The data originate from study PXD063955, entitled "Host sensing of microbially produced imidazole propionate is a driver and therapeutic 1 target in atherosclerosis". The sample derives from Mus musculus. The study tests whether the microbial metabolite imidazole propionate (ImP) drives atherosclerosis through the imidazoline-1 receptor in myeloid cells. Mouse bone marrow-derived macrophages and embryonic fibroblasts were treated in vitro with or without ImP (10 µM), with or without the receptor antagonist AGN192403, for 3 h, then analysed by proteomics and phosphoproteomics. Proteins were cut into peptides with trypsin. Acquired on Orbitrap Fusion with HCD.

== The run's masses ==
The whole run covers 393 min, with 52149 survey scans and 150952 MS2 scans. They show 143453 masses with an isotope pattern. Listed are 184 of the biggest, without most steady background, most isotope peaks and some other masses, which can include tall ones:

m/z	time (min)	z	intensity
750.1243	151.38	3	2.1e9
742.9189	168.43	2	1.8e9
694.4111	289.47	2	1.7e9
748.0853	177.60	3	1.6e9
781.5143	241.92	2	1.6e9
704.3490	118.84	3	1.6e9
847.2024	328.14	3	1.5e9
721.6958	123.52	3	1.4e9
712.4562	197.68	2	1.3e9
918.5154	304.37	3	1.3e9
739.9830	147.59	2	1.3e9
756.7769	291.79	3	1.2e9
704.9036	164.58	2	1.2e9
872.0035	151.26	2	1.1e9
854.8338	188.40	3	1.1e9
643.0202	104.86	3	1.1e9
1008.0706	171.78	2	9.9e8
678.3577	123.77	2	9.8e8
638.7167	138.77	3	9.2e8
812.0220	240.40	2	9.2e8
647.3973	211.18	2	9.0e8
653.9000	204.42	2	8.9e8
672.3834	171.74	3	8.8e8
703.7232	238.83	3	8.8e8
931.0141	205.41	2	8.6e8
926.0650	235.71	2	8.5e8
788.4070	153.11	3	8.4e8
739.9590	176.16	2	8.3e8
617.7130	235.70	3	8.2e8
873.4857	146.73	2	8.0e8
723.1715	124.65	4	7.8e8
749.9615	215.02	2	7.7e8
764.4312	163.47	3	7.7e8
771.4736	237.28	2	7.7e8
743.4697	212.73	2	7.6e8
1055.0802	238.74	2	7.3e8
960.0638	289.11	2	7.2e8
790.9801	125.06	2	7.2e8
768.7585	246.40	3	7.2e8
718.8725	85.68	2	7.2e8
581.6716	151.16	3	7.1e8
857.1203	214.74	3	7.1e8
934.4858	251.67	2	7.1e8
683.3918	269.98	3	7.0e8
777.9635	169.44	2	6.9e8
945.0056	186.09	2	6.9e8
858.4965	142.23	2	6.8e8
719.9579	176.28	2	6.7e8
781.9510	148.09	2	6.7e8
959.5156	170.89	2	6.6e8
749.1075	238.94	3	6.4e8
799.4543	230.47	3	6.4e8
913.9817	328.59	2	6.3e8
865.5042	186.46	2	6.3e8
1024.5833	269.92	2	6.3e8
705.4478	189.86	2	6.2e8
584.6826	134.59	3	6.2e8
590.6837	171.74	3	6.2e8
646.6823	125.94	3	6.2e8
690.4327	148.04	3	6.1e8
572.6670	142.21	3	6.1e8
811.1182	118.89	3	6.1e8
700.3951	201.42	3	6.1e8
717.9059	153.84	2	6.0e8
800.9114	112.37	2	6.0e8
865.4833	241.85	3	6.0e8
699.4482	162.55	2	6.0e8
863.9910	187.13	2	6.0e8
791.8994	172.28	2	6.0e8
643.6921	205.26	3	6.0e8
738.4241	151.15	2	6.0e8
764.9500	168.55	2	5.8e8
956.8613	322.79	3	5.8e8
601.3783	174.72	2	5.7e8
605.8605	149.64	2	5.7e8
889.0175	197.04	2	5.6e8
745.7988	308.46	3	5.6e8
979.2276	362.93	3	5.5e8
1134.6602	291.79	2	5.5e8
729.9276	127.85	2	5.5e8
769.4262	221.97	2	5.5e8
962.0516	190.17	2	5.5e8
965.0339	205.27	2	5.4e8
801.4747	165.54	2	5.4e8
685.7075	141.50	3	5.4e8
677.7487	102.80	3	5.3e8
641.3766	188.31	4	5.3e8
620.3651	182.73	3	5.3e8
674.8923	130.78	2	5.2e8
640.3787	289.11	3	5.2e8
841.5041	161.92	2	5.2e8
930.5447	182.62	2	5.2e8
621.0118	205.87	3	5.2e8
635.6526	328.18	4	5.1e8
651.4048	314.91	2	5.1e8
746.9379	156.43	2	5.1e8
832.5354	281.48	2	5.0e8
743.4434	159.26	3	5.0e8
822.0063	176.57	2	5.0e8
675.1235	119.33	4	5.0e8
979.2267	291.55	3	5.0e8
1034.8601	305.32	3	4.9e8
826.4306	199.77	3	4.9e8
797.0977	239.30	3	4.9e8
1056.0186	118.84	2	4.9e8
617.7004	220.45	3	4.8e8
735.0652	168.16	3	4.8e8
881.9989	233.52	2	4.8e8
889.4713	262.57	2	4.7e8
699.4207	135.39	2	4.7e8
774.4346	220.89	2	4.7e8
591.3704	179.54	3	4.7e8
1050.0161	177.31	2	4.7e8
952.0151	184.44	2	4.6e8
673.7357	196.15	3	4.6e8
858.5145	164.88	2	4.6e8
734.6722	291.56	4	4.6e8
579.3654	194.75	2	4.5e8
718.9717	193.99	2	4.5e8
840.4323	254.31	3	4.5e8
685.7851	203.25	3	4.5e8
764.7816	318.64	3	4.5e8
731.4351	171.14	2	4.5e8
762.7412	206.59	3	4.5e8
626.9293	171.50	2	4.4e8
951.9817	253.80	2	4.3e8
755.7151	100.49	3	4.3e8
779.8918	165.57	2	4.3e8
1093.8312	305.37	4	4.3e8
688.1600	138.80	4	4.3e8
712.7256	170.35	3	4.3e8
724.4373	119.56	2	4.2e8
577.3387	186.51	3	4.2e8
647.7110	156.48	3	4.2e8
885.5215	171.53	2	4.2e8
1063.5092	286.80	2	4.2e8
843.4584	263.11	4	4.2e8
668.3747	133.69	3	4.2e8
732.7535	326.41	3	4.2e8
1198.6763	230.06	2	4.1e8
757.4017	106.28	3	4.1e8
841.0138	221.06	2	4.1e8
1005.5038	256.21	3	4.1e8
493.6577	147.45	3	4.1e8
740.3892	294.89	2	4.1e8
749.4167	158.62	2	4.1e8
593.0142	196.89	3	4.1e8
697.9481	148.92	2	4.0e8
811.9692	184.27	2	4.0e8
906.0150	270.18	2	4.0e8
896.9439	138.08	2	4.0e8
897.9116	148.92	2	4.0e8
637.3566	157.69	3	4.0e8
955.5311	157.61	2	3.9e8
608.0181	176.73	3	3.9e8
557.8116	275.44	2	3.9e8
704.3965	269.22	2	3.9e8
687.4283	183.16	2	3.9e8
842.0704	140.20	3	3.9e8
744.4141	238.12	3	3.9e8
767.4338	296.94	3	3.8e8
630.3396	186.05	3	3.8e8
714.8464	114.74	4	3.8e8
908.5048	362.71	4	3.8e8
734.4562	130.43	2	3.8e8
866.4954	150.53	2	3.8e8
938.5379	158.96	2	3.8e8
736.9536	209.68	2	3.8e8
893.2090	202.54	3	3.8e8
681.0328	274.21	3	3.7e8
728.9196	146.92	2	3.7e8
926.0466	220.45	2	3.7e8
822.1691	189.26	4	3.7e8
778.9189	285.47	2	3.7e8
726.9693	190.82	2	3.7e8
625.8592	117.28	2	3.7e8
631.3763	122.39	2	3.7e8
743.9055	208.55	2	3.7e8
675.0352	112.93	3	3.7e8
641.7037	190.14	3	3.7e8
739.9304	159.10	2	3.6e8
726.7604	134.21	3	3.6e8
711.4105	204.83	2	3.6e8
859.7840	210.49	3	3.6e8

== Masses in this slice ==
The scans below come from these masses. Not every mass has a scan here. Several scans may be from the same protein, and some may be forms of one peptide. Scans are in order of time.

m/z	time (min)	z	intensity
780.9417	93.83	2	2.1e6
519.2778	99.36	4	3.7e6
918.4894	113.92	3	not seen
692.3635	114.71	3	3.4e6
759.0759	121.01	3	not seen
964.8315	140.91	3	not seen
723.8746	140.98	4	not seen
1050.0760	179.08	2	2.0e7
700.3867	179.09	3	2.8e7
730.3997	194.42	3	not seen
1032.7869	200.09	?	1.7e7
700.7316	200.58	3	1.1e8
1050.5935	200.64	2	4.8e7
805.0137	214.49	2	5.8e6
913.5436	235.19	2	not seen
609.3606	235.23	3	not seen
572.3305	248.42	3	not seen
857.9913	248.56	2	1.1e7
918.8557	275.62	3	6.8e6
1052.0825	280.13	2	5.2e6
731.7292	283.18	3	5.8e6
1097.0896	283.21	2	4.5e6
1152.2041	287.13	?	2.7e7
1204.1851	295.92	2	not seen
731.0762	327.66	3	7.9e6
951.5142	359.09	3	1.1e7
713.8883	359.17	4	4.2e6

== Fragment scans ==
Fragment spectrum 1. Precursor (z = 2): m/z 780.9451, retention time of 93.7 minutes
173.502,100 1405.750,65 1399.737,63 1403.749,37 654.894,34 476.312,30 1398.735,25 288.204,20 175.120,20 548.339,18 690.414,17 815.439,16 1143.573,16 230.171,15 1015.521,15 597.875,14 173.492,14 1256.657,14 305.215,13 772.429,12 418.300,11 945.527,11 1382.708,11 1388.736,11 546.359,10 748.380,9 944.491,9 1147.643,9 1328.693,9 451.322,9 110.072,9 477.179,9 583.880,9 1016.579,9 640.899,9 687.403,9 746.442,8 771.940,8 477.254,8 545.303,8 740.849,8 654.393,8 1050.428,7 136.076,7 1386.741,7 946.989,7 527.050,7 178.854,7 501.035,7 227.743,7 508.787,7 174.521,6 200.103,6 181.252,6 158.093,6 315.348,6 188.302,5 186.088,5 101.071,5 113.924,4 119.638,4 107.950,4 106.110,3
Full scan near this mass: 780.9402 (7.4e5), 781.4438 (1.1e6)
Match: (tmtpro)-LQAEAQAQELR
P(correct): 0.90
Source protein: FYVE and coiled-coil domain-containing protein 1 (Fyco1, Q8VDC1)
Annotation:
175.120: y1+
288.204: y2+
545.303: y4+
815.439: y7+
944.491: y8+
1015.521: y9+
1143.573: y10+
418.300: b1+
546.359: b2+
746.442: b4+
945.527: b6+
1016.579: b7+
1386.741: b10+
158.093: y1-NH3+
1256.657: b9-NH3+
771.940: precursor-H2O++
772.429: precursor-NH3++
101.071: immonium Q
305.215: whole tag

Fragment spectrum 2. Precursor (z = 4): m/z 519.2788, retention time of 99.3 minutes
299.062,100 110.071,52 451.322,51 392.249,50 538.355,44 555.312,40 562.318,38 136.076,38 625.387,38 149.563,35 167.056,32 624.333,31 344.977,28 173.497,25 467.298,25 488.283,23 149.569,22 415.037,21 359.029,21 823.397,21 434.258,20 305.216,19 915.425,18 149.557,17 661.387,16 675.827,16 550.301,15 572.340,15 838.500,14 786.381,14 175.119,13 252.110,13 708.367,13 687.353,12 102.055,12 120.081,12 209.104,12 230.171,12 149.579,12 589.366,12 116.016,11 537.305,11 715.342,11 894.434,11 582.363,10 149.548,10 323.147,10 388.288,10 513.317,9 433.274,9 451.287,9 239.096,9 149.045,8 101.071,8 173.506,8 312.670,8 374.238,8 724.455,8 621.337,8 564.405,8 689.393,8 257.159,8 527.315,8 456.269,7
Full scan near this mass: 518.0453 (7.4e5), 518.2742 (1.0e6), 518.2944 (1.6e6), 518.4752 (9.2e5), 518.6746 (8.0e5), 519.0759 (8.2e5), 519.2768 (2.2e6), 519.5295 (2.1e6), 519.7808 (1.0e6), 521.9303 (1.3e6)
Match: (tmtpro)-SYC(cam)AEIAHNVSSK(tmtpro)
P(correct): 0.99
Source protein: Large ribosomal subunit protein eL32 (Rpl32, P62911)
Annotation:
451.322: y1+
538.355: y2+
625.387: y3+
724.455: y4+
838.500: y5+
488.283: y6++
392.249: b1+
555.312: b2+
715.342: b3+
786.381: b4+
915.425: b5+
675.827: b9++
537.305: b2-H2O+
527.315: a2+
687.353: a3+
323.147: int. AHN
102.055: immonium E
110.071: immonium H
136.076: immonium Y
305.216: whole tag

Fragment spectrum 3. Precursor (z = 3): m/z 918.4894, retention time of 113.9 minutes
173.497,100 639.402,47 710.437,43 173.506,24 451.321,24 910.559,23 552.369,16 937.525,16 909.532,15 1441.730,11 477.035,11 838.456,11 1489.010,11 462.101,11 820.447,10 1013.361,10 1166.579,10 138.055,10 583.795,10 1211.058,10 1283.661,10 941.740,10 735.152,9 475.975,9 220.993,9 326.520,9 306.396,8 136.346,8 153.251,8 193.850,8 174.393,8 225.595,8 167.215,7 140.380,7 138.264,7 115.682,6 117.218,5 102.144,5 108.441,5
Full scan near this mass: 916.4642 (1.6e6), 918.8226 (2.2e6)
Match: K(tmtpro)GSSSSVC(cam)SVASSSDISLASTK(tmtpro)
P(correct): 0.80
Not ruled out: (tmtpro)-KGSSSSVC(cam)SVASSSDISLASTK(tmtpro) (0.10)
The site of the modification is ambiguous.
Source protein: E3 ubiquitin-protein ligase HECTD1 (Hectd1, Q69ZR2)
Annotation (best match):
451.321: y1+
552.369: y2+
639.402: y3+
710.437: y4+
910.559: y6+
838.456: b6+
937.525: b7+
1283.661: b10+
1441.730: b12+
820.447: b6-H2O+
1166.579: b9-H2O+
583.795: b9-H2O++
909.532: a7+

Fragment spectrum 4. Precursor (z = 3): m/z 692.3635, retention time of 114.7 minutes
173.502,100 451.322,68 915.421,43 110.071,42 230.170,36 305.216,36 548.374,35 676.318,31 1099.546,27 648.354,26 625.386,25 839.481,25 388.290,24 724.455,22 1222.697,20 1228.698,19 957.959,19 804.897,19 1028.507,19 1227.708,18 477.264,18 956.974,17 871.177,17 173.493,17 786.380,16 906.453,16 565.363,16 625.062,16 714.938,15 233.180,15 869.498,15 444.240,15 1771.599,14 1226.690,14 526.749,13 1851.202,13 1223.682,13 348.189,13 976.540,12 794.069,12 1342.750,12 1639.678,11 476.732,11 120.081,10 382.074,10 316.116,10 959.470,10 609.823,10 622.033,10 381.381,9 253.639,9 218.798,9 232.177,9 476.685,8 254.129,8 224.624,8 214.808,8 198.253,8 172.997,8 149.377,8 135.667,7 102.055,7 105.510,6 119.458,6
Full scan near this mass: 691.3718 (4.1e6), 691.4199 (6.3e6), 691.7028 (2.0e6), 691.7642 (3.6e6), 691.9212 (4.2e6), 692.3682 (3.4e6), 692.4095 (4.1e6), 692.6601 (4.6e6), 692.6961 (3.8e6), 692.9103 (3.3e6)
Against scan 2, the neutral mass is about 0.98 Da heavier. The peaks in common include scan 2's b4+, b5+, y1+, y3+ and y4+. Moved by the same mass, divided by the ion's charge: that scan's b9++ to 676.318, y5+ to 839.481.
Match: (tmtpro)-SYC(cam)AEIAHN(deam)VSSK(tmtpro)
P(correct): 0.99
Source protein: Large ribosomal subunit protein eL32 (Rpl32, P62911)
Annotation:
451.322: y1+
625.386: y3+
724.455: y4+
839.481: y5+
976.540: y6+
786.380: b4+
915.421: b5+
1028.507: b6+
1099.546: b7+
676.318: b9++
102.055: immonium E
110.071: immonium H
305.216: whole tag

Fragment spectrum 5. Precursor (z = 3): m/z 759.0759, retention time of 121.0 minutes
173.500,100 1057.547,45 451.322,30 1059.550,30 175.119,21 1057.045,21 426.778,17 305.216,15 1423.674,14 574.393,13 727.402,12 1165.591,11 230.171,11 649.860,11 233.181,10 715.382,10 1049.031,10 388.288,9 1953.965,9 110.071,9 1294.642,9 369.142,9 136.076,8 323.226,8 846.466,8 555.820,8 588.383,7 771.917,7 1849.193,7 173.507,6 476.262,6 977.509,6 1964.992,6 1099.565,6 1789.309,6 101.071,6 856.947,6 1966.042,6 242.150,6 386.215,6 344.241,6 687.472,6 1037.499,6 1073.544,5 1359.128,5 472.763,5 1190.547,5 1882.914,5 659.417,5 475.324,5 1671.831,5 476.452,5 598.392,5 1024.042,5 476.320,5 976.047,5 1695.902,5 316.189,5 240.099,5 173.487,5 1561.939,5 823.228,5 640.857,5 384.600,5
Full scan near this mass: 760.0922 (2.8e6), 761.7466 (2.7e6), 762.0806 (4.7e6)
Match: (tmtpro)-K(tmtpro)DEESTMLQTSLER
P(correct): 0.99
Source protein: FYVE and coiled-coil domain-containing protein 1 (Fyco1, Q8VDC1)
Annotation:
175.119: y1+
846.466: y7+
977.509: y8+
1165.591: y10+
1294.642: y11+
1423.674: y12+
426.778: b2++
555.820: b4++
649.860: b6++
715.382: b7++
771.917: b8++
640.857: b6-H2O++
101.071: immonium Q
305.216: whole tag

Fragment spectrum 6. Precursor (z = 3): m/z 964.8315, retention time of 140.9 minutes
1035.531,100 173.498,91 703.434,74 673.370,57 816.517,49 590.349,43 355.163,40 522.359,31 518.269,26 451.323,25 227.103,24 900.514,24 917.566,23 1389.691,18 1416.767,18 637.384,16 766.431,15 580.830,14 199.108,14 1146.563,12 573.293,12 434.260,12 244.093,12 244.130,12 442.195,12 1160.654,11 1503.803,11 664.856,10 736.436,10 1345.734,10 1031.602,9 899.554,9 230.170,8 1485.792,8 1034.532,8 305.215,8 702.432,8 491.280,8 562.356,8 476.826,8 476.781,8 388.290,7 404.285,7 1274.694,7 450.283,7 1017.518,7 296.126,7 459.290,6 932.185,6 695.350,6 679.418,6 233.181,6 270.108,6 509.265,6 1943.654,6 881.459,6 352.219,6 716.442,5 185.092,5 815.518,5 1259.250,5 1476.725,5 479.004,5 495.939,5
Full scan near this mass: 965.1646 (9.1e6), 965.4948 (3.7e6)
Match: (tmtpro)-EGVILTNENAASPEQPGDEDAK(tmtpro)
P(correct): 0.99
Source protein: RNA cytosine C(5)-methyltransferase NSUN2 (Nsun2, Q1HFZ0)
Annotation:
451.323: y1+
522.359: y2+
637.384: y3+
766.431: y4+
881.459: y5+
1035.531: y7+
518.269: y7++
1389.691: y10+
695.350: y10++
1476.725: y11+
434.260: b1+
491.280: b2+
590.349: b3+
703.434: b4+
816.517: b5+
917.566: b6+
1031.602: b7+
1160.654: b8+
1274.694: b9+
1345.734: b10+
1416.767: b11+
1503.803: b12+
1017.518: y7-H2O+
509.265: y7-H2O++
1146.563: y8-NH3+
573.293: y8-H2O++
899.554: b6-H2O+
1485.792: b12-H2O+
562.356: a3+
185.092: int. SP
199.108: int. PE-CO
227.103: int. PE
244.093: int. NE
270.108: int. PGD
355.163: int. PEQ
442.195: int. SPEQ
305.215: whole tag

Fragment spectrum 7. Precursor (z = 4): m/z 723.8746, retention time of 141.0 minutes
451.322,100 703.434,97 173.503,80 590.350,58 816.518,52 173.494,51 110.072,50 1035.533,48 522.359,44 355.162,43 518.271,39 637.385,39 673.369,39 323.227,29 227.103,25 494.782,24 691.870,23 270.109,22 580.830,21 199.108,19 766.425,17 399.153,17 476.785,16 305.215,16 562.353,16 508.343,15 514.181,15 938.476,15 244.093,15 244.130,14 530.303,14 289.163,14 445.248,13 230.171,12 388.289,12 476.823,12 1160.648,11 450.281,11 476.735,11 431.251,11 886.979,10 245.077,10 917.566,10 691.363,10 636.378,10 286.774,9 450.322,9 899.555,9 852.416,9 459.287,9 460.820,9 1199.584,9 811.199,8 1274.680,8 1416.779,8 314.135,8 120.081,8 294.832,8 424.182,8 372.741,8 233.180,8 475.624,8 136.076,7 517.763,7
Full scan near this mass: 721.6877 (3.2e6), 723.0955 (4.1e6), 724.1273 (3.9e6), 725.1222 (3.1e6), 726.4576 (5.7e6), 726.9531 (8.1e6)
Same neutral mass as scan 6, in a different charge state and at about the same time. Shared peaks include scan 6's b8+, b11+, y1+, y2+, y3+, y4+, y7+ and y7++.
Match: (tmtpro)-EGVILTNENAASPEQPGDEDAK(tmtpro)
P(correct): 0.99
Source protein: RNA cytosine C(5)-methyltransferase NSUN2 (Nsun2, Q1HFZ0)
Annotation:
451.322: y1+
522.359: y2+
637.385: y3+
766.425: y4+
938.476: y6+
1035.533: y7+
518.271: y7++
590.350: b3+
703.434: b4+
816.518: b5+
917.566: b6+
1160.648: b8+
1416.779: b11+
899.555: b6-H2O+
562.353: a3+
199.108: int. PE-CO
227.103: int. PE
244.093: int. NE
245.077: int. DE
270.109: int. PGD
314.135: int. SPE
355.162: int. PEQ
399.153: int. PGDE
514.181: int. PGDED
305.215: whole tag

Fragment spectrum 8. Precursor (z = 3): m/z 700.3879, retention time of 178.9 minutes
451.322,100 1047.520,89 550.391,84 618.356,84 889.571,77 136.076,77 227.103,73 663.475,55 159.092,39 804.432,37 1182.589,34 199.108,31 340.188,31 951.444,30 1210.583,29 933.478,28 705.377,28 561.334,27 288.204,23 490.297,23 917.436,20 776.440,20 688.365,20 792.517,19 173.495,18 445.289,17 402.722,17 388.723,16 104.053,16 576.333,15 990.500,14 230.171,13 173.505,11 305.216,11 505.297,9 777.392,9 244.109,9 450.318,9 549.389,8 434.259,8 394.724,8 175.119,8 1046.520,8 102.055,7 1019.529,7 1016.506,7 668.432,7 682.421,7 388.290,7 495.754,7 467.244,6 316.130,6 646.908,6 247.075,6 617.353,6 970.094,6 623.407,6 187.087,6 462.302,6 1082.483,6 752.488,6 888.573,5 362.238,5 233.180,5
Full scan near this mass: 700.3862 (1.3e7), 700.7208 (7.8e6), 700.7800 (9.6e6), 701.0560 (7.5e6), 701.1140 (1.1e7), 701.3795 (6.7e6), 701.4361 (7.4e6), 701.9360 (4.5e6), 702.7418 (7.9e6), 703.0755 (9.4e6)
Match: (tmtpro)-GQAGWEGGYPEIVK(tmtpro)
P(correct): 0.99
Source protein: RNA cytosine C(5)-methyltransferase NSUN2 (Nsun2, Q1HFZ0)
Annotation:
451.322: y1+
550.391: y2+
663.475: y3+
792.517: y4+
889.571: y5+
445.289: y5++
362.238: b1+
490.297: b2+
561.334: b3+
618.356: b4+
804.432: b5+
933.478: b6+
990.500: b7+
1047.520: b8+
1210.583: b9+
462.302: a2+
776.440: a5+
1019.529: a8+
1182.589: a9+
199.108: int. PE-CO
227.103: int. PE
244.109: int. GW
316.130: int. WE
340.188: int. PEI
102.055: immonium E
136.076: immonium Y
159.092: immonium W
305.216: whole tag

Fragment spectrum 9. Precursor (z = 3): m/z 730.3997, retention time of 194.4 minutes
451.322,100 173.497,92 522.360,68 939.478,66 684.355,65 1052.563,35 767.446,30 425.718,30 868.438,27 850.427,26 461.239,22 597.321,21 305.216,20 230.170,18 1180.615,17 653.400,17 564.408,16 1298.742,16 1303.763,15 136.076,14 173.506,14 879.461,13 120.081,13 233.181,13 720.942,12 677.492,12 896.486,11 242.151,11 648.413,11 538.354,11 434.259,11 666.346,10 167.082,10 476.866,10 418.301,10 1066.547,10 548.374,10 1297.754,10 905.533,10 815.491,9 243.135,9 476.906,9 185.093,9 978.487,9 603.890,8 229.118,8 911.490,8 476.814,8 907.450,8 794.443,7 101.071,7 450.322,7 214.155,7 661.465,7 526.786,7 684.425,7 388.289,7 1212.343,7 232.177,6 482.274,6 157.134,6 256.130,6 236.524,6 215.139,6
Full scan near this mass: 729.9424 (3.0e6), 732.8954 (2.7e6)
Match: (tmtpro)-EYSPSALQLENMAK(tmtpro)
P(correct): 0.99
Source protein: FYVE and coiled-coil domain-containing protein 1 (Fyco1, Q8VDC1)
Annotation:
451.322: y1+
522.360: y2+
653.400: y3+
767.446: y4+
896.486: y5+
434.259: b1+
597.321: b2+
684.355: b3+
868.438: b5+
939.478: b6+
1052.563: b7+
1180.615: b8+
879.461: y5-NH3+
666.346: b3-H2O+
850.427: b5-H2O+
167.082: int. SP-H2O
185.093: int. SP
214.155: int. LQ-CO
215.139: int. LE-CO
242.151: int. LQ
243.135: int. LE
256.130: int. PSA
101.071: immonium Q
136.076: immonium Y
305.216: whole tag

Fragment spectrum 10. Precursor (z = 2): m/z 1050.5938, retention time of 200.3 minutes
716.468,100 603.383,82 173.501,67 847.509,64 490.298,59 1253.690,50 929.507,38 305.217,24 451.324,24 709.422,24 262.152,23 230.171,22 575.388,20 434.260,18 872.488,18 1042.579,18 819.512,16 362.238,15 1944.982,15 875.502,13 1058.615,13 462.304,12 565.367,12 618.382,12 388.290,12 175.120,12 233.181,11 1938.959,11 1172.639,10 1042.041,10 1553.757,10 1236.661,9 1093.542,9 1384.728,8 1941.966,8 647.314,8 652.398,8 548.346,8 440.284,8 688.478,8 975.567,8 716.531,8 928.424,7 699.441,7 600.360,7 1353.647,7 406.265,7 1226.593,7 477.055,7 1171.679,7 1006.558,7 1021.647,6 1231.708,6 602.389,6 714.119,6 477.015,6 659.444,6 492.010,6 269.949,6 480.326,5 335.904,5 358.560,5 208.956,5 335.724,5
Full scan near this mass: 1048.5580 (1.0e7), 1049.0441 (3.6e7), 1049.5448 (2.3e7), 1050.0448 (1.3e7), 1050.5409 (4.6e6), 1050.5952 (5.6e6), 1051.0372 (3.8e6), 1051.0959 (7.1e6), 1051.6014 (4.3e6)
Match: (tmtpro)-GQILMPNIGYGSNK(tmtpro)
P(correct): 0.99
Source protein: Large ribosomal subunit protein eL32 (Rpl32, P62911)
Annotation:
451.324: y1+
565.367: y2+
652.398: y3+
709.422: y4+
872.488: y5+
929.507: y6+
1253.690: y9+
1384.728: y10+
362.238: b1+
490.298: b2+
603.383: b3+
716.468: b4+
847.509: b5+
1058.615: b7+
548.346: y2-NH3+
1236.661: y9-NH3+
699.441: b4-NH3+
462.304: a2+
575.388: a3+
688.478: a4+
819.512: a5+
305.217: whole tag

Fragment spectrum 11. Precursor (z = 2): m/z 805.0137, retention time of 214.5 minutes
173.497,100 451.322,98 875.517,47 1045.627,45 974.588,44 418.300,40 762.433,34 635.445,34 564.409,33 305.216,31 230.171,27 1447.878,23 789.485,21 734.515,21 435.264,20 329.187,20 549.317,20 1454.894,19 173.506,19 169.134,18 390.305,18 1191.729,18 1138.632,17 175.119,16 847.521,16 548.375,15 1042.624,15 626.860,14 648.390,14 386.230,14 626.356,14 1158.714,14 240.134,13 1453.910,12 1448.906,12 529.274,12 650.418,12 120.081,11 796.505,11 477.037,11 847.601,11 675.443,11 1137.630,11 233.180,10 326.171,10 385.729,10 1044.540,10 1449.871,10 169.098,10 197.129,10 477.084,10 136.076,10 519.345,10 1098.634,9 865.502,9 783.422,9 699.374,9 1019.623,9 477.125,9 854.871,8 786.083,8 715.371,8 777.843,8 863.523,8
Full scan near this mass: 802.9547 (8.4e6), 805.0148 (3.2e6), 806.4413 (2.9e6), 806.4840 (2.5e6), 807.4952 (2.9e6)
Match: (tmtpro)-LTENLVALK(tmtpro)
P(correct): 0.99
Source protein: Cyclin-dependent kinase 17 (Cdk17, Q8K0D0) (or a close relative)
Annotation:
451.322: y1+
564.409: y2+
635.445: y3+
734.515: y4+
847.601: y5+
1191.729: y8+
418.300: b1+
519.345: b2+
648.390: b3+
762.433: b4+
875.517: b5+
974.588: b6+
1045.627: b7+
1158.714: b8+
390.305: a1+
847.521: a5+
796.505: precursor-NH3++
305.216: whole tag

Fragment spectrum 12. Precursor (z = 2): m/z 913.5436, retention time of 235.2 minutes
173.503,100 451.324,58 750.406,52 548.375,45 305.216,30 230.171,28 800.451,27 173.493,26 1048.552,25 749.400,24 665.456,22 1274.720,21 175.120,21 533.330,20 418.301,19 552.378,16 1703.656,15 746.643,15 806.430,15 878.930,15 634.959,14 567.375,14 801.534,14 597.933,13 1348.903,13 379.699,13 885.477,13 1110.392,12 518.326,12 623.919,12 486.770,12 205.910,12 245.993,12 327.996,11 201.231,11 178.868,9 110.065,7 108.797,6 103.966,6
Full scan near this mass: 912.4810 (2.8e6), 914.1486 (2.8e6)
Match: (tmtpro)-LDSEGIELITK(tmtpro)
P(correct): 0.99
Source protein: Cyclin-dependent kinase 17 (Cdk17, Q8K0D0)
Annotation:
451.324: y1+
552.378: y2+
665.456: y3+
418.301: b1+
533.330: b2+
749.400: b4+
806.430: b5+
1048.552: b7+
1274.720: b9+
305.216: whole tag

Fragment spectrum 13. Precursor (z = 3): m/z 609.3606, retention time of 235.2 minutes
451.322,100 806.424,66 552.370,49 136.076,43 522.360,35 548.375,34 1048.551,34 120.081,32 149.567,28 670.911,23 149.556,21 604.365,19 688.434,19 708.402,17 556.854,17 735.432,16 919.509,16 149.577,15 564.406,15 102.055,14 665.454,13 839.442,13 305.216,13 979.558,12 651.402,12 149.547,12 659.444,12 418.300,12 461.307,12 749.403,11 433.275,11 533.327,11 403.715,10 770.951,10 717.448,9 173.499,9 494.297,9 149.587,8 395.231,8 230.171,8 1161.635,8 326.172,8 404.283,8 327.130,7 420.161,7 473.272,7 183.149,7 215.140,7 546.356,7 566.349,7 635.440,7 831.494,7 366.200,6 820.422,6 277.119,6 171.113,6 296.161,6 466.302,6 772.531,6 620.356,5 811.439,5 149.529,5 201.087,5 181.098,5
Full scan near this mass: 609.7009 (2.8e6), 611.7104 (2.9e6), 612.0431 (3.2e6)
The same neutral mass as scan 12, in a different charge state and at about the same time. Shared peaks include scan 12's b1+, b2+, b4+, b5+, b7+, y1+, y2+ and y3+.
Match: (tmtpro)-LDSEGIELITK(tmtpro)
P(correct): 0.90
Source protein: Cyclin-dependent kinase 17 (Cdk17, Q8K0D0)
Annotation:
451.322: y1+
552.370: y2+
665.454: y3+
418.300: b1+
533.327: b2+
620.356: b3+
749.403: b4+
806.424: b5+
919.509: b6+
1048.551: b7+
1161.635: b8+
102.055: immonium E
305.216: whole tag

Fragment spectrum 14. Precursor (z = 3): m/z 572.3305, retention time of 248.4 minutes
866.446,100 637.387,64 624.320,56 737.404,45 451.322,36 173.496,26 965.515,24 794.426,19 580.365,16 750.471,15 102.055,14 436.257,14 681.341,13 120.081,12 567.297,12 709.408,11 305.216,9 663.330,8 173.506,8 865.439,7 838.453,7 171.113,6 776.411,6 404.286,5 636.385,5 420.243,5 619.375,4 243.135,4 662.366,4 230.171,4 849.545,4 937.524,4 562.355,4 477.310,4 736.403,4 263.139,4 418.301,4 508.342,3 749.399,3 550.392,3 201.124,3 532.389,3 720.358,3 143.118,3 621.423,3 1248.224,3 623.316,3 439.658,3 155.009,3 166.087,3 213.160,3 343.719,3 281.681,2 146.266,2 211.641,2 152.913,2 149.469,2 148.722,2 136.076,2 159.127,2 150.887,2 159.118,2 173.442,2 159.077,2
Match: (tmtpro)-MMGLEVLGEK(tmtpro)
P(correct): 0.99
Source protein: RNA cytosine C(5)-methyltransferase NSUN2 (Nsun2, Q1HFZ0)
Annotation:
451.322: y1+
580.365: y2+
637.387: y3+
750.471: y4+
849.545: y5+
436.257: b1+
567.297: b2+
624.320: b3+
737.404: b4+
866.446: b5+
965.515: b6+
562.355: y2-H2O+
281.681: y2-H2O++
619.375: y3-H2O+
709.408: a4+
838.453: a5+
937.524: a6+
143.118: int. GL-CO
171.113: int. GL
213.160: int. VL
243.135: int. LE
102.055: immonium E
305.216: whole tag

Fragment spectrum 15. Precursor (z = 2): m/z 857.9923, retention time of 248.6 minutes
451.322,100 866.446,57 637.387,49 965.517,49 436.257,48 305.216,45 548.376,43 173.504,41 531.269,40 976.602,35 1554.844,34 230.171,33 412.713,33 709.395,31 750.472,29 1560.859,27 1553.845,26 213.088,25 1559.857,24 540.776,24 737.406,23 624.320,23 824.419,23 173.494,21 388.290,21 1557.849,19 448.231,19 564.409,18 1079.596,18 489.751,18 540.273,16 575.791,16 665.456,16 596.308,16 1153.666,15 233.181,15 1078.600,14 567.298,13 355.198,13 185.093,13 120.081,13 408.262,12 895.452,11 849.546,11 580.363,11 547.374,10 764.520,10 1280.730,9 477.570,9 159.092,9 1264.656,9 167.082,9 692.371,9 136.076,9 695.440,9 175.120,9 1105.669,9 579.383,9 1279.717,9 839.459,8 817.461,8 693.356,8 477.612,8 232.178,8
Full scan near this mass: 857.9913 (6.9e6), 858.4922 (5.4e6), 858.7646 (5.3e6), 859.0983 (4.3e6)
The same neutral mass as scan 14, in a different charge state and at about the same time. Shared peaks include that scan's b4+, b5+, b6+, y1+, y2+, y3+, y4+ and y5+.
Match: (tmtpro)-MMGLEVLGEK(tmtpro)
P(correct): 0.99
Source protein: RNA cytosine C(5)-methyltransferase NSUN2 (Nsun2, Q1HFZ0)
Annotation:
451.322: y1+
580.363: y2+
637.387: y3+
750.472: y4+
849.546: y5+
436.257: b1+
567.298: b2+
624.320: b3+
737.406: b4+
866.446: b5+
965.517: b6+
1078.600: b7+
1264.656: b9+
408.262: a1+
305.216: whole tag
1079.596: b7+ M+1
Further peaks fit a co-eluting peptide: (tmtpro)-M(ox)SGIDATTALSVGAPDVTLK(tmtpro), 3+, precursor 857.81. Ions: y2+ 564.409, b3+ 596.308, y3+ 665.456, b4+ 709.395, y4+ 764.520, b5+ 824.419, b6+ 895.452, y6+ 976.602

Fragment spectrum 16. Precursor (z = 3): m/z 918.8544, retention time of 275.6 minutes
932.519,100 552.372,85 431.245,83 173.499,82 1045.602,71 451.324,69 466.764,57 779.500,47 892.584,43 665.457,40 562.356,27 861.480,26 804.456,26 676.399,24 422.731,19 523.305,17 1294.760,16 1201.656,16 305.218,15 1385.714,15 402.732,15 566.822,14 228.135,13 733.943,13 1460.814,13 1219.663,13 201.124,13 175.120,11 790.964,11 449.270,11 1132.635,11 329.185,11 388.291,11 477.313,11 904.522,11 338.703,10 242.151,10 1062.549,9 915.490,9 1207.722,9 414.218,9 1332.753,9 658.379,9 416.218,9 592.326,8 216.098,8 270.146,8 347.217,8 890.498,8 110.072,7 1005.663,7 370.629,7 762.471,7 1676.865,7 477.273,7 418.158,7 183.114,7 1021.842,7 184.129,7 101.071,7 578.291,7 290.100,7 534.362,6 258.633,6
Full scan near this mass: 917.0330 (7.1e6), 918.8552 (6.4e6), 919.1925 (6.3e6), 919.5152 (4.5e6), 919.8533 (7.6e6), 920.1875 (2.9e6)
Match: (tmtpro)-SGLNQGAISSLQSSDILNLTK(tmtpro)
P(correct): 0.99
Source protein: E3 ubiquitin-protein ligase HECTD1 (Hectd1, Q69ZR2)
Annotation:
451.324: y1+
552.372: y2+
665.457: y3+
779.500: y4+
892.584: y5+
1005.663: y6+
1207.722: y8+
1294.760: y9+
449.270: b2+
562.356: b3+
676.399: b4+
804.456: b5+
861.480: b6+
932.519: b7+
1045.602: b8+
1132.635: b9+
1219.663: b10+
1332.753: b11+
1460.814: b12+
762.471: y4-NH3+
915.490: b7-NH3+
1201.656: b10-H2O+
534.362: a3+
904.522: a7+
183.114: int. IS-H2O
201.124: int. IS
216.098: int. QS
228.135: int. LN
242.151: int. LQ
290.100: int. SSD
329.185: int. SLQ
416.218: int. SSLQ
418.158: int. QSSD
101.071: immonium Q
305.218: whole tag

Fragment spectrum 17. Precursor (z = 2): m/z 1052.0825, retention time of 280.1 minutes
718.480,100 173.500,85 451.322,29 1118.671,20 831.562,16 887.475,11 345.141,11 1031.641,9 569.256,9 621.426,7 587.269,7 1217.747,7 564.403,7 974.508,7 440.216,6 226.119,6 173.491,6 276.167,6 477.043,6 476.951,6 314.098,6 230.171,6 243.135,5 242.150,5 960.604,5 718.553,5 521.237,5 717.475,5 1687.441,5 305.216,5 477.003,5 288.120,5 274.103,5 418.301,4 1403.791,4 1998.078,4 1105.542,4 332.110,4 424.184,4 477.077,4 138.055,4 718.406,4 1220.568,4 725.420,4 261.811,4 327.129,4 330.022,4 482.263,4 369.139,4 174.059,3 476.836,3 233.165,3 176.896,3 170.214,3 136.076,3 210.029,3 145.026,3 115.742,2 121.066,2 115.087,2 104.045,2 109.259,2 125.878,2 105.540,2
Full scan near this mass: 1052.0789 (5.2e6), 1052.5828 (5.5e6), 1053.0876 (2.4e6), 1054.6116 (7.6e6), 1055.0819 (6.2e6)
Match: SEGALELADVSAELPGLK(tmtpro)
P(correct): 0.99
Source protein: RNA cytosine C(5)-methyltransferase NSUN2 (Nsun2, Q1HFZ0)
Annotation:
451.322: y1+
564.403: y2+
621.426: y3+
718.480: y4+
831.562: y5+
960.604: y6+
1031.641: y7+
1118.671: y8+
1217.747: y9+
1403.791: y11+
274.103: b3+
345.141: b4+
587.269: b6+
327.129: b4-H2O+
440.216: b5-H2O+
569.256: b6-H2O+
242.150: int. GAL
243.135: int. LE
288.120: int. SAE
305.216: whole tag

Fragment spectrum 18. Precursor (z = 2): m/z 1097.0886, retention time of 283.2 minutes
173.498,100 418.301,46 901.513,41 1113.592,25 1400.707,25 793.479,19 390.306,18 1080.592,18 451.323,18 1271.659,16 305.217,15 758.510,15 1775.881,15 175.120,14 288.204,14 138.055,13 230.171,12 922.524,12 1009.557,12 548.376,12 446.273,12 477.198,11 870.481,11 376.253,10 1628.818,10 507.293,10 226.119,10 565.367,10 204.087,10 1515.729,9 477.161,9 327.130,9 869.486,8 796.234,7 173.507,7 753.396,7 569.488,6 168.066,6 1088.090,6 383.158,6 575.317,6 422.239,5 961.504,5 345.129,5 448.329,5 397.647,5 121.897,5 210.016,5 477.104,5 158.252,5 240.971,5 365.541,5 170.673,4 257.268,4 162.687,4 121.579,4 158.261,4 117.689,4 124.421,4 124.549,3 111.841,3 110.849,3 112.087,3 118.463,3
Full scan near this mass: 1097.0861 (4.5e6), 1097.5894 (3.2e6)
Match: (tmtpro)-IFLDESAPDNVLEVTAR
P(correct): 0.99
Source protein: E3 ubiquitin-protein ligase HECTD1 (Hectd1, Q69ZR2)
Annotation:
175.120: y1+
446.273: y4+
575.317: y5+
901.513: y8+
1113.592: y10+
1271.659: y12+
1400.707: y13+
1515.729: y14+
1628.818: y15+
1775.881: y16+
418.301: b1+
565.367: b2+
793.479: b4+
922.524: b5+
1009.557: b6+
1080.592: b7+
390.306: a1+
1088.090: precursor-H2O++
327.130: int. PDN
112.087: immonium R-NH3
305.217: whole tag

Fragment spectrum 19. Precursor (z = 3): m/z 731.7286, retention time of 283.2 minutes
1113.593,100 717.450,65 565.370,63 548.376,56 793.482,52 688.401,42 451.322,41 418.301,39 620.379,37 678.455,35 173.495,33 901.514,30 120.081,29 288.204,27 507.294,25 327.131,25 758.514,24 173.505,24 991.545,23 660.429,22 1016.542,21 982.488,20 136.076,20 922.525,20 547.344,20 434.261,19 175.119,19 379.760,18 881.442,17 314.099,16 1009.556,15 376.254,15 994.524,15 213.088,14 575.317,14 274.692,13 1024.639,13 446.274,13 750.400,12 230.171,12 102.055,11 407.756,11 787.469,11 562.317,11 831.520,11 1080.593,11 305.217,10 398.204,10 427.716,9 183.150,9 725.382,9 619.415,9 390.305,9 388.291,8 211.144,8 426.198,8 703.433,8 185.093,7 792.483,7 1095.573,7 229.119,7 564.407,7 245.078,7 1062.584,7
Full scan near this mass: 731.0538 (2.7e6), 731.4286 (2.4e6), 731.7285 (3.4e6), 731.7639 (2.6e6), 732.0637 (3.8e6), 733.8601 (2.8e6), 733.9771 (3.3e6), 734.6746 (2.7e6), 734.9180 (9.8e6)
The same neutral mass as scan 18, in a different charge state and at about the same time. The peaks in common include scan 18's b5+, b6+, b7+, y1+, y4+, y5+, y8+ and y10+.
Match: (tmtpro)-IFLDESAPDNVLEVTAR
P(correct): 0.99
Source protein: E3 ubiquitin-protein ligase HECTD1 (Hectd1, Q69ZR2)
Annotation:
175.119: y1+
446.274: y4+
575.317: y5+
688.401: y6+
787.469: y7+
901.514: y8+
1016.542: y9+
1113.593: y10+
418.301: b1+
565.370: b2+
678.455: b3+
793.482: b4+
922.525: b5+
1009.556: b6+
1080.593: b7+
991.545: b6-H2O+
1062.584: b7-H2O+
390.305: a1+
185.093: int. PD-CO
213.088: int. PD
229.119: int. LD
245.078: int. DE
327.131: int. PDN
426.198: int. PDNV
102.055: immonium E
120.081: immonium F
305.217: whole tag

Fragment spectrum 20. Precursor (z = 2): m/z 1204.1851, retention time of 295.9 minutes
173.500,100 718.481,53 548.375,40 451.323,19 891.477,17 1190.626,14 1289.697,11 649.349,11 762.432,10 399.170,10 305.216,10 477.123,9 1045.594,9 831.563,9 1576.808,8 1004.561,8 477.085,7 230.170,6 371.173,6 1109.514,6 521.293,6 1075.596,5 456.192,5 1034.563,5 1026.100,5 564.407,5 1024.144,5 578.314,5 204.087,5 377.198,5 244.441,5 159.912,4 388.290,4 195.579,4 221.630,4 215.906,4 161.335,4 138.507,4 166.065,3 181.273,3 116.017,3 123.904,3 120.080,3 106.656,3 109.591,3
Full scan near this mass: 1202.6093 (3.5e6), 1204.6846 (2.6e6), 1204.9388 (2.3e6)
Against scan 17, the neutral mass is about 304.21 Da heavier. The peaks in common include scan 17's y1+, y2+, y4+ and y5+. Moved by the same mass: scan 17's b3+ to 578.314, b4+ to 649.349, b6+ to 891.477.
Match: (tmtpro)-SEGALELADVSAELPGLK(tmtpro)
P(correct): 0.99
Source protein: RNA cytosine C(5)-methyltransferase NSUN2 (Nsun2, Q1HFZ0)
Annotation:
451.323: y1+
564.407: y2+
718.481: y4+
831.563: y5+
521.293: b2+
578.314: b3+
649.349: b4+
762.432: b5+
891.477: b6+
1004.561: b7+
1075.596: b8+
1190.626: b9+
1289.697: b10+
1576.808: b13+
305.216: whole tag

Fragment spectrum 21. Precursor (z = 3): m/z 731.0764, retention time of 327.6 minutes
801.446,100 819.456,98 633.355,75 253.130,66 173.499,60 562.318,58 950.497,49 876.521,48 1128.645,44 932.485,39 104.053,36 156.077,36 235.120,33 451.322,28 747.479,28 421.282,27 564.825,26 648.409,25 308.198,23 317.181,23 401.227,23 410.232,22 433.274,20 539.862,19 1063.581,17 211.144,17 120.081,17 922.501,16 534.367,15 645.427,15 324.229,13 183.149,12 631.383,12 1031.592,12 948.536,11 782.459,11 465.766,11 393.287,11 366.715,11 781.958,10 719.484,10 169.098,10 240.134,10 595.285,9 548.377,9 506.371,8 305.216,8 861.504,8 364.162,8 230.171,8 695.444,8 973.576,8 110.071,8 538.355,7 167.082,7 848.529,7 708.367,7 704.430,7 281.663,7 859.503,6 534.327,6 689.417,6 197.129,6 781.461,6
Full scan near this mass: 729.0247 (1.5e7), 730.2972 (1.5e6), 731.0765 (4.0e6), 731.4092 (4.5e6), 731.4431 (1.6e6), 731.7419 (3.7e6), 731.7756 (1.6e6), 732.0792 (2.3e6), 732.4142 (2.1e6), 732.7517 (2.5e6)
Match: (tmtpro)-QEAVSMIPPLLLNVEPH
P(correct): 0.99
Source protein: RNA cytosine C(5)-methyltransferase NSUN2 (Nsun2, Q1HFZ0)
Annotation:
156.077: y1+
253.130: y2+
595.285: y5+
708.367: y6+
1031.592: y9+
1128.645: y10+
564.825: y10++
433.274: b1+
562.318: b2+
633.355: b3+
819.456: b5+
950.497: b6+
1063.581: b7+
235.120: y2-H2O+
364.162: y3-H2O+
801.446: b5-H2O+
932.485: b6-H2O+
534.327: a2+
922.501: a6+
183.149: int. IP-CO
211.144: int. IP
308.198: int. IPP
324.229: int. PLL
421.282: int. IPPL
534.367: int. PPLLL
648.409: int. PPLLLN
104.053: immonium M
110.071: immonium H
305.216: whole tag

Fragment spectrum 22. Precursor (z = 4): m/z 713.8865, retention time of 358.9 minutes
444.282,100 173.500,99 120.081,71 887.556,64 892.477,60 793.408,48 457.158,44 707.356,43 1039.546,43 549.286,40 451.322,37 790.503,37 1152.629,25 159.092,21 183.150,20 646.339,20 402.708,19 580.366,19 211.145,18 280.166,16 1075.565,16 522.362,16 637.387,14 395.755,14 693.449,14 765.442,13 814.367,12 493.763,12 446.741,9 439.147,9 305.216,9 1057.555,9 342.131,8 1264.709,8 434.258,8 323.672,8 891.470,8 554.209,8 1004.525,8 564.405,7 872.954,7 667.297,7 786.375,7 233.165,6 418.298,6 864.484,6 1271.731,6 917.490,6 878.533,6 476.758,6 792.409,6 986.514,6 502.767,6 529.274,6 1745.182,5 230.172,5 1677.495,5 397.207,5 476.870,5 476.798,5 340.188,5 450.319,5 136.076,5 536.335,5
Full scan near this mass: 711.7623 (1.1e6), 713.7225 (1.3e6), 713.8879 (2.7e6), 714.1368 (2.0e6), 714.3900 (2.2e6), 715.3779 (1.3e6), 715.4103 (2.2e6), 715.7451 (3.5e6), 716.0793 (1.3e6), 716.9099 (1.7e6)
Match: (tmtpro)-EDPFVFIPEDDPLFPPIEK(tmtpro)
P(correct): 0.99
Source protein: RNA cytosine C(5)-methyltransferase NSUN2 (Nsun2, Q1HFZ0)
Annotation:
451.322: y1+
580.366: y2+
693.449: y3+
790.503: y4+
395.755: y4++
887.556: y5+
444.282: y5++
434.258: b1+
549.286: b2+
646.339: b3+
793.408: b4+
892.477: b5+
1039.546: b6+
1152.629: b7+
864.484: a5+
183.150: int. IP-CO
211.145: int. IP
340.188: int. IPE
342.131: int. PED
457.158: int. PEDD
554.209: int. PEDDP
667.297: int. PEDDPL
120.081: immonium F
305.216: whole tag

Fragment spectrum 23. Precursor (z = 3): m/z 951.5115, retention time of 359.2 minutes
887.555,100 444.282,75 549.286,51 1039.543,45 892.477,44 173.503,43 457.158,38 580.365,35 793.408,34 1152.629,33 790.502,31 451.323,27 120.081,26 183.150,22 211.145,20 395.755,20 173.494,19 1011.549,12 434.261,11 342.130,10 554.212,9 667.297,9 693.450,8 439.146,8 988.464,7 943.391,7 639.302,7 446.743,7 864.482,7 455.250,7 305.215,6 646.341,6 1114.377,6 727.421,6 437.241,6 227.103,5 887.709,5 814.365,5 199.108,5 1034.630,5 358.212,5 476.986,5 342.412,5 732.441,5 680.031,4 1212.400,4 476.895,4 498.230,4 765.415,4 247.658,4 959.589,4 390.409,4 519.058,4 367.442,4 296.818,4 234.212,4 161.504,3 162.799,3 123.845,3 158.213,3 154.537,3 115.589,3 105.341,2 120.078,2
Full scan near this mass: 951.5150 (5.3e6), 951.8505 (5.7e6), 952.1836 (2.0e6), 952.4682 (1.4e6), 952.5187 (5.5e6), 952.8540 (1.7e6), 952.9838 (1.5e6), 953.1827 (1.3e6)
The same neutral mass as scan 22, at another charge and at about the same time. Recurring here: scan 22's b7+, y1+, y2+, y3+, y4+, y4++, y5+ and y5++.
Match: (tmtpro)-EDPFVFIPEDDPLFPPIEK(tmtpro)
P(correct): 0.99
Source protein: RNA cytosine C(5)-methyltransferase NSUN2 (Nsun2, Q1HFZ0)
Annotation:
451.323: y1+
580.365: y2+
693.450: y3+
790.502: y4+
395.755: y4++
887.555: y5+
444.282: y5++
1034.630: y6+
434.261: b1+
549.286: b2+
646.341: b3+
793.408: b4+
892.477: b5+
1039.543: b6+
1152.629: b7+
765.415: a4+
864.482: a5+
1011.549: a6+
183.150: int. IP-CO
199.108: int. PE-CO
211.145: int. IP
227.103: int. PE
342.130: int. PED
358.212: int. FIP
437.241: int. PPIE
457.158: int. PEDD
554.212: int. PEDDP
667.297: int. PEDDPL
120.081: immonium F
305.215: whole tag

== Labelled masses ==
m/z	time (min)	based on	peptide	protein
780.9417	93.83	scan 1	(tmtpro)-LQAEAQAQELR	Fyco1
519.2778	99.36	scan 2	(tmtpro)-SYC(cam)AEIAHNVSSK(tmtpro)	Rpl32
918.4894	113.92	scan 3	K(tmtpro)GSSSSVC(cam)SVASSSDISLASTK(tmtpro) (site uncertain)	Hectd1
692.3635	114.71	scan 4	(tmtpro)-SYC(cam)AEIAHN(deam)VSSK(tmtpro)	Rpl32
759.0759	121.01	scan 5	(tmtpro)-K(tmtpro)DEESTMLQTSLER	Fyco1
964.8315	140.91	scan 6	(tmtpro)-EGVILTNENAASPEQPGDEDAK(tmtpro)	Nsun2
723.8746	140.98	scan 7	(tmtpro)-EGVILTNENAASPEQPGDEDAK(tmtpro)	Nsun2
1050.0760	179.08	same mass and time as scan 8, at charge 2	(tmtpro)-GQAGWEGGYPEIVK(tmtpro)	Nsun2
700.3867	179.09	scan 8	(tmtpro)-GQAGWEGGYPEIVK(tmtpro)	Nsun2
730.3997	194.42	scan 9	(tmtpro)-EYSPSALQLENMAK(tmtpro)	Fyco1
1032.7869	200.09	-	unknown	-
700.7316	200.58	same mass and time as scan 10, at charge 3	(tmtpro)-GQILMPNIGYGSNK(tmtpro)	Rpl32
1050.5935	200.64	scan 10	(tmtpro)-GQILMPNIGYGSNK(tmtpro)	Rpl32
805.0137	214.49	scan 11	(tmtpro)-LTENLVALK(tmtpro)	Cdk17 (or a close relative)
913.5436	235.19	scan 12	(tmtpro)-LDSEGIELITK(tmtpro)	Cdk17
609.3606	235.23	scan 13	(tmtpro)-LDSEGIELITK(tmtpro)	Cdk17
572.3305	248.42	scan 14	(tmtpro)-MMGLEVLGEK(tmtpro)	Nsun2
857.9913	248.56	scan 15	(tmtpro)-MMGLEVLGEK(tmtpro)	Nsun2
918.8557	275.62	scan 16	(tmtpro)-SGLNQGAISSLQSSDILNLTK(tmtpro)	Hectd1
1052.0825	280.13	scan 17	SEGALELADVSAELPGLK(tmtpro)	Nsun2
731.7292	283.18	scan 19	(tmtpro)-IFLDESAPDNVLEVTAR	Hectd1
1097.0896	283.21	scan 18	(tmtpro)-IFLDESAPDNVLEVTAR	Hectd1
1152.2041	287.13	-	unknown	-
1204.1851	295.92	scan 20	(tmtpro)-SEGALELADVSAELPGLK(tmtpro)	Nsun2
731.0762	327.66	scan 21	(tmtpro)-QEAVSMIPPLLLNVEPH	Nsun2
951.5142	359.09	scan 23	(tmtpro)-EDPFVFIPEDDPLFPPIEK(tmtpro)	Nsun2
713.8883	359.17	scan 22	(tmtpro)-EDPFVFIPEDDPLFPPIEK(tmtpro)	Nsun2

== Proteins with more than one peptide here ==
- Scans 1, 5 and 9: 3 peptides of FYVE and coiled-coil domain-containing protein 1 (Fyco1, Q8VDC1). These scans cover residues 327-340, 685-695 and 1036-1049 of its 1437 residues.
- Scans 2, 4 and 10: 2 peptides of Large ribosomal subunit protein eL32 (Rpl32, P62911). These scans cover residues 51-64 and 94-106 of its 135 residues.
- Scans 3, 16, 18 and 19: 3 peptides of E3 ubiquitin-protein ligase HECTD1 (Hectd1, Q69ZR2). These scans cover residues 60-76, 1387-1408 and 1966-1986 of its 2618 residues.
- Scans 6, 7, 8, 14, 15, 17, 20, 21, 22 and 23: 6 peptides of RNA cytosine C(5)-methyltransferase NSUN2 (Nsun2, Q1HFZ0). These scans cover residues 30-43, 161-177, 339-356, 516-534, 700-709 and 712-733 of its 757 residues.
- Scans 11, 12 and 13: 2 peptides of Cyclin-dependent kinase 17 (Cdk17, Q8K0D0). These scans cover residues 213-221 and 442-452 of its 523 residues. 1 of the peptides could also come from a close relative.